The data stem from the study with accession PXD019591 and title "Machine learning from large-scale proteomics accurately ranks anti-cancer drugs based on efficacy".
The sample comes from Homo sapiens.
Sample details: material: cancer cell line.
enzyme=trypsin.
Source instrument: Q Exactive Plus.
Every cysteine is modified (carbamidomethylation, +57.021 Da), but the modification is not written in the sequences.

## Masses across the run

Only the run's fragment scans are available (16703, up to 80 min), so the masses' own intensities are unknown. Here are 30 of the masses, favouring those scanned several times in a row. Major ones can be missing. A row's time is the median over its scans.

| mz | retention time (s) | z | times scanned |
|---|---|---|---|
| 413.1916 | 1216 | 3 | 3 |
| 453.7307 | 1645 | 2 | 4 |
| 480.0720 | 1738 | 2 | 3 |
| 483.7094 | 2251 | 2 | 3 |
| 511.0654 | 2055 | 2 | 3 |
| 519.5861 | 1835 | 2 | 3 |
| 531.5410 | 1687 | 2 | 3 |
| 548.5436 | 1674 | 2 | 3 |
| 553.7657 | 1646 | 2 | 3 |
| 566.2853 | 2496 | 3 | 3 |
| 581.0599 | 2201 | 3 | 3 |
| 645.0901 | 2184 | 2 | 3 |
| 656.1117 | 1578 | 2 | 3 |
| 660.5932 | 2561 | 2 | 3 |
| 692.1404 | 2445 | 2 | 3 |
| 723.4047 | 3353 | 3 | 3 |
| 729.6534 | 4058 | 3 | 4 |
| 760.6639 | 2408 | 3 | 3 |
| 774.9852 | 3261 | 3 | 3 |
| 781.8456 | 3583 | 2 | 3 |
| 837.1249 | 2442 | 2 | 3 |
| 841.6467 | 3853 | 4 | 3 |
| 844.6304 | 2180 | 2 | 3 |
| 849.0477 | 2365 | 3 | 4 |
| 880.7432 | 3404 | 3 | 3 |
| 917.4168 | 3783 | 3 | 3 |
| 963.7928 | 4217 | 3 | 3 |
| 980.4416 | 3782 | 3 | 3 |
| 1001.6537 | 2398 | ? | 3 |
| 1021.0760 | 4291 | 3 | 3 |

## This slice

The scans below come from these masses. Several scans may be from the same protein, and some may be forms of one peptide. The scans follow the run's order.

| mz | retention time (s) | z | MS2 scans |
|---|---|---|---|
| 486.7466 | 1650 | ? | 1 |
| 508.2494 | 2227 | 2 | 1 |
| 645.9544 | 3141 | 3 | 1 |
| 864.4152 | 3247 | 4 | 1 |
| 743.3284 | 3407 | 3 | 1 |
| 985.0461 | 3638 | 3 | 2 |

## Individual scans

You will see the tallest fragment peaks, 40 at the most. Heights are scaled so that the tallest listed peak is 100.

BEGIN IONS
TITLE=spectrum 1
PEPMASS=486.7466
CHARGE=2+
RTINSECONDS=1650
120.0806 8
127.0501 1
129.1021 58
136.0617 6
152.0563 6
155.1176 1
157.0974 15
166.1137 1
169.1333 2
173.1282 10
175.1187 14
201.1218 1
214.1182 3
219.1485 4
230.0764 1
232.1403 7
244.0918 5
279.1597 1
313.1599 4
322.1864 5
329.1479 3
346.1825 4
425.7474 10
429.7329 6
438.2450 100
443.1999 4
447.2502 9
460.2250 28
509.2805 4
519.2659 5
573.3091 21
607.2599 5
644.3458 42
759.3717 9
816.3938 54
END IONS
Identified fragments: a2 at 129.1021, y8 at 816.3938, y6 at 644.3458, y4 at 460.2250, y5 at 573.3091, b2 at 157.0974, y1 at 175.1187, y7 at 759.3717, y2 at 232.1403, int GDA at 244.0918, y4-NH3 at 443.1999, y3 at 346.1825, b4 at 329.1479, b3 at 214.1182
Sequence: GVGDAINNGR, very high
Source protein: Laminin subunit alpha-3 (LAMA3, Q16787)

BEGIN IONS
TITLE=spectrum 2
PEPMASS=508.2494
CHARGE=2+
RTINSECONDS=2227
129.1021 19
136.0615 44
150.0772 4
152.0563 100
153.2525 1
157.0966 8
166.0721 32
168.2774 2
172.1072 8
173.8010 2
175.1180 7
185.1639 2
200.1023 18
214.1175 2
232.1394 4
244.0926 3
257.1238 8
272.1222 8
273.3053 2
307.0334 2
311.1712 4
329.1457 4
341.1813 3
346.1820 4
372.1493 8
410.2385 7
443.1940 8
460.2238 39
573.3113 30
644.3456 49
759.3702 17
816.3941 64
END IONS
Relative to scan 1, the neutral mass is about 43.01 Da heavier. Recurring here: scan 1's y1, y2, y3, y4, y5, y6, y7 and y8. Moved by the same mass: scan 1's b2 to 200.1023, b3 to 257.1238, b4 to 372.1493.
Identified fragments: y8 at 816.3941, y6 at 644.3456, y4 at 460.2238, y5 at 573.3113, int VG-CO at 129.1021, b2 at 200.1023, y7 at 759.3702, b4 at 372.1493, b3 at 257.1238, int VG at 157.0966, a2 at 172.1072, int VGD at 272.1222, y1 at 175.1180, y2 at 232.1394, y3 at 346.1820, int GDA at 244.0926
Sequence: (carb)-GVGDAINNGR, high
Source protein: Laminin subunit alpha-3 (LAMA3, Q16787)

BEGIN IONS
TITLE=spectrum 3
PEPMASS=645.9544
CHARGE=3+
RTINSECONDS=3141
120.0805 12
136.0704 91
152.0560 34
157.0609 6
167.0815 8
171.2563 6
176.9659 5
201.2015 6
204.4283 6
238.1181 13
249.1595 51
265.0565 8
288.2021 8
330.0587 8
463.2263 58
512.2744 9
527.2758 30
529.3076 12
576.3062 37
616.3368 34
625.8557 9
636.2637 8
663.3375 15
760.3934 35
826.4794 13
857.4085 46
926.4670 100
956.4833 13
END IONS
Identified fragments: y10-H3PO4 at 926.4670, y5 at 463.2263, a2 at 249.1595, y6 at 576.3062, y8 at 760.3934, y7 at 663.3375, F immonium at 120.0805, int PS(ph) at 265.0565
Sequence: IYSFTDNAPS(ph)PSIGGSSR, high
Source protein: Zinc finger protein 609 (ZNF609, O15014)

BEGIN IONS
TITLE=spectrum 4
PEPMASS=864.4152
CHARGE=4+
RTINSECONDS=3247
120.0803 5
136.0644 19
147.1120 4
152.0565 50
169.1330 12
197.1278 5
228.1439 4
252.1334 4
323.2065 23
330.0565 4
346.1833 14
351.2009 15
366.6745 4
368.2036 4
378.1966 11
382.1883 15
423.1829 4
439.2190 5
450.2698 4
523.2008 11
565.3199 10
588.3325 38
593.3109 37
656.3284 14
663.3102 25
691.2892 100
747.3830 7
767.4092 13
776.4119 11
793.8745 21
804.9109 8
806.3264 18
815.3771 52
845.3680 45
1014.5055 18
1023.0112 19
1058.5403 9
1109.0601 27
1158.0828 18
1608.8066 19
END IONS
Identified fragments: b7 at 691.2892, b9 at 845.3680, y6 at 588.3325, b7-H3PO4 at 593.3109, y23-H3PO4^2+ at 1109.0601, y21-H3PO4^2+ at 1023.0112, y17-H3PO4 at 1608.8066, b21-H2O^2+ at 1014.5055, int PGPV at 351.2009, y14-H3PO4^2+ at 656.3284, int PV-CO at 169.1330, y4 at 378.1966, b5 at 523.2008, y8 at 776.4119, y22-H3PO4^2+ at 1058.5403, y17-H3PO4^2+ at 804.9109, b9-H3PO4 at 747.3830, int PV at 197.1278, y1 at 147.1120, b2 at 228.1439, b9^2+ at 423.1829, int PGP at 252.1334, int PGPVV at 450.2698, b4-H3PO4 at 368.2036
Sequence: RAS(ph)AGPAPGPVVTAEGLHPSLPS(ph)PTGNSTPLGSSK, low; or RAS(ph)AGPAPGPVVTAEGLHPSLPSPT(ph)GNSTPLGSSK, very low; or RAS(ph)AGPAPGPVVTAEGLHPS(ph)LPSPTGNSTPLGSSK, very low; or RAS(ph)AGPAPGPVVTAEGLHPSLPSPTGNST(ph)PLGSSK, very low
These differ only in where the modification sits.
Source protein: TBC1 domain family member 10B (TBC1D10B, Q4KMP7)

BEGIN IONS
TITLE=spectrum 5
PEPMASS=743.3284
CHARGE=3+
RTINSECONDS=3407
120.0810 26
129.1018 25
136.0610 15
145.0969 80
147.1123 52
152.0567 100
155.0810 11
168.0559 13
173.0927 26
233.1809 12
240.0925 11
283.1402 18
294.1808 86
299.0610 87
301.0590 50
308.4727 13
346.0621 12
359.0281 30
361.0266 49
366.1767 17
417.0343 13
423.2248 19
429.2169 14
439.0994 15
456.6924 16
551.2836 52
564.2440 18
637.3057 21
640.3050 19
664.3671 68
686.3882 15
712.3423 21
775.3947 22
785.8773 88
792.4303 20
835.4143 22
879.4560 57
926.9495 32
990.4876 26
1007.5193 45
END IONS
Identified fragments: y2 at 294.1808, y5 at 664.3671, y4 at 551.2836, y1 at 147.1123, F immonium at 120.0810, y1-H2O at 129.1018, y6-NH3 at 775.3947, y6 at 792.4303, y3 at 423.2248
Sequence: ANSNVFSMFEQT(ph)QIQEFK, moderate; or ANSNVFS(ph)MFEQTQIQEFK, very low; or ANS(ph)NVFSMFEQTQIQEFK, very low
These differ only in where the modification sits.
Source protein: Myosin regulatory light chain 2, ventricular/cardiac muscle isoform (MYL2, P10916)

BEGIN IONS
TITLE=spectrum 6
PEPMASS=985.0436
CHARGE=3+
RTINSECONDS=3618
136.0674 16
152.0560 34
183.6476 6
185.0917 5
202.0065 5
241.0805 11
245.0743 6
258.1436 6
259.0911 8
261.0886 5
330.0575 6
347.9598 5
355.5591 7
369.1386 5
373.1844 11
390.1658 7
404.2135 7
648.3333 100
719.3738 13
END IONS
Identified fragments: y5 at 648.3333, y6 at 719.3738, int PFQ at 373.1844, int EE-H2O at 241.0805, int EE at 259.0911, y3 at 404.2135, y2-H2O at 258.1436, b2 at 261.0886
Sequence: EMLM(ox)EDVGS(ph)EEEQEEEDEAPFQEK, very low; or EM(ox)LMEDVGS(ph)EEEQEEEDEAPFQEK, very low
These differ only in where the modification sits.
Source protein: Nuclear ubiquitous casein and cyclin-dependent kinase substrate 1 (NUCKS1, Q9H1E3), if the peptide is right

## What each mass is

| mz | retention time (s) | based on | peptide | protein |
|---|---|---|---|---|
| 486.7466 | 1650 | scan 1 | GVGDAINNGR | LAMA3 |
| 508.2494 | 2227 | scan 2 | (carb)-GVGDAINNGR | LAMA3 |
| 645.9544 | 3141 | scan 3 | IYSFTDNAPS(ph)PSIGGSSR | ZNF609 |
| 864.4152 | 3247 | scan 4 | RAS(ph)AGPAPGPVVTAEGLHPSLPS(ph)PTGNSTPLGSSK (site uncertain) | TBC1D10B |
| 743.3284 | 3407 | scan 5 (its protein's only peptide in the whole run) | ANSNVFSMFEQT(ph)QIQEFK (site uncertain) | MYL2 (rests on one peptide) |
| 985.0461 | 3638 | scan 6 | EMLM(ox)EDVGS(ph)EEEQEEEDEAPFQEK (only a guess) | NUCKS1, if the peptide is right |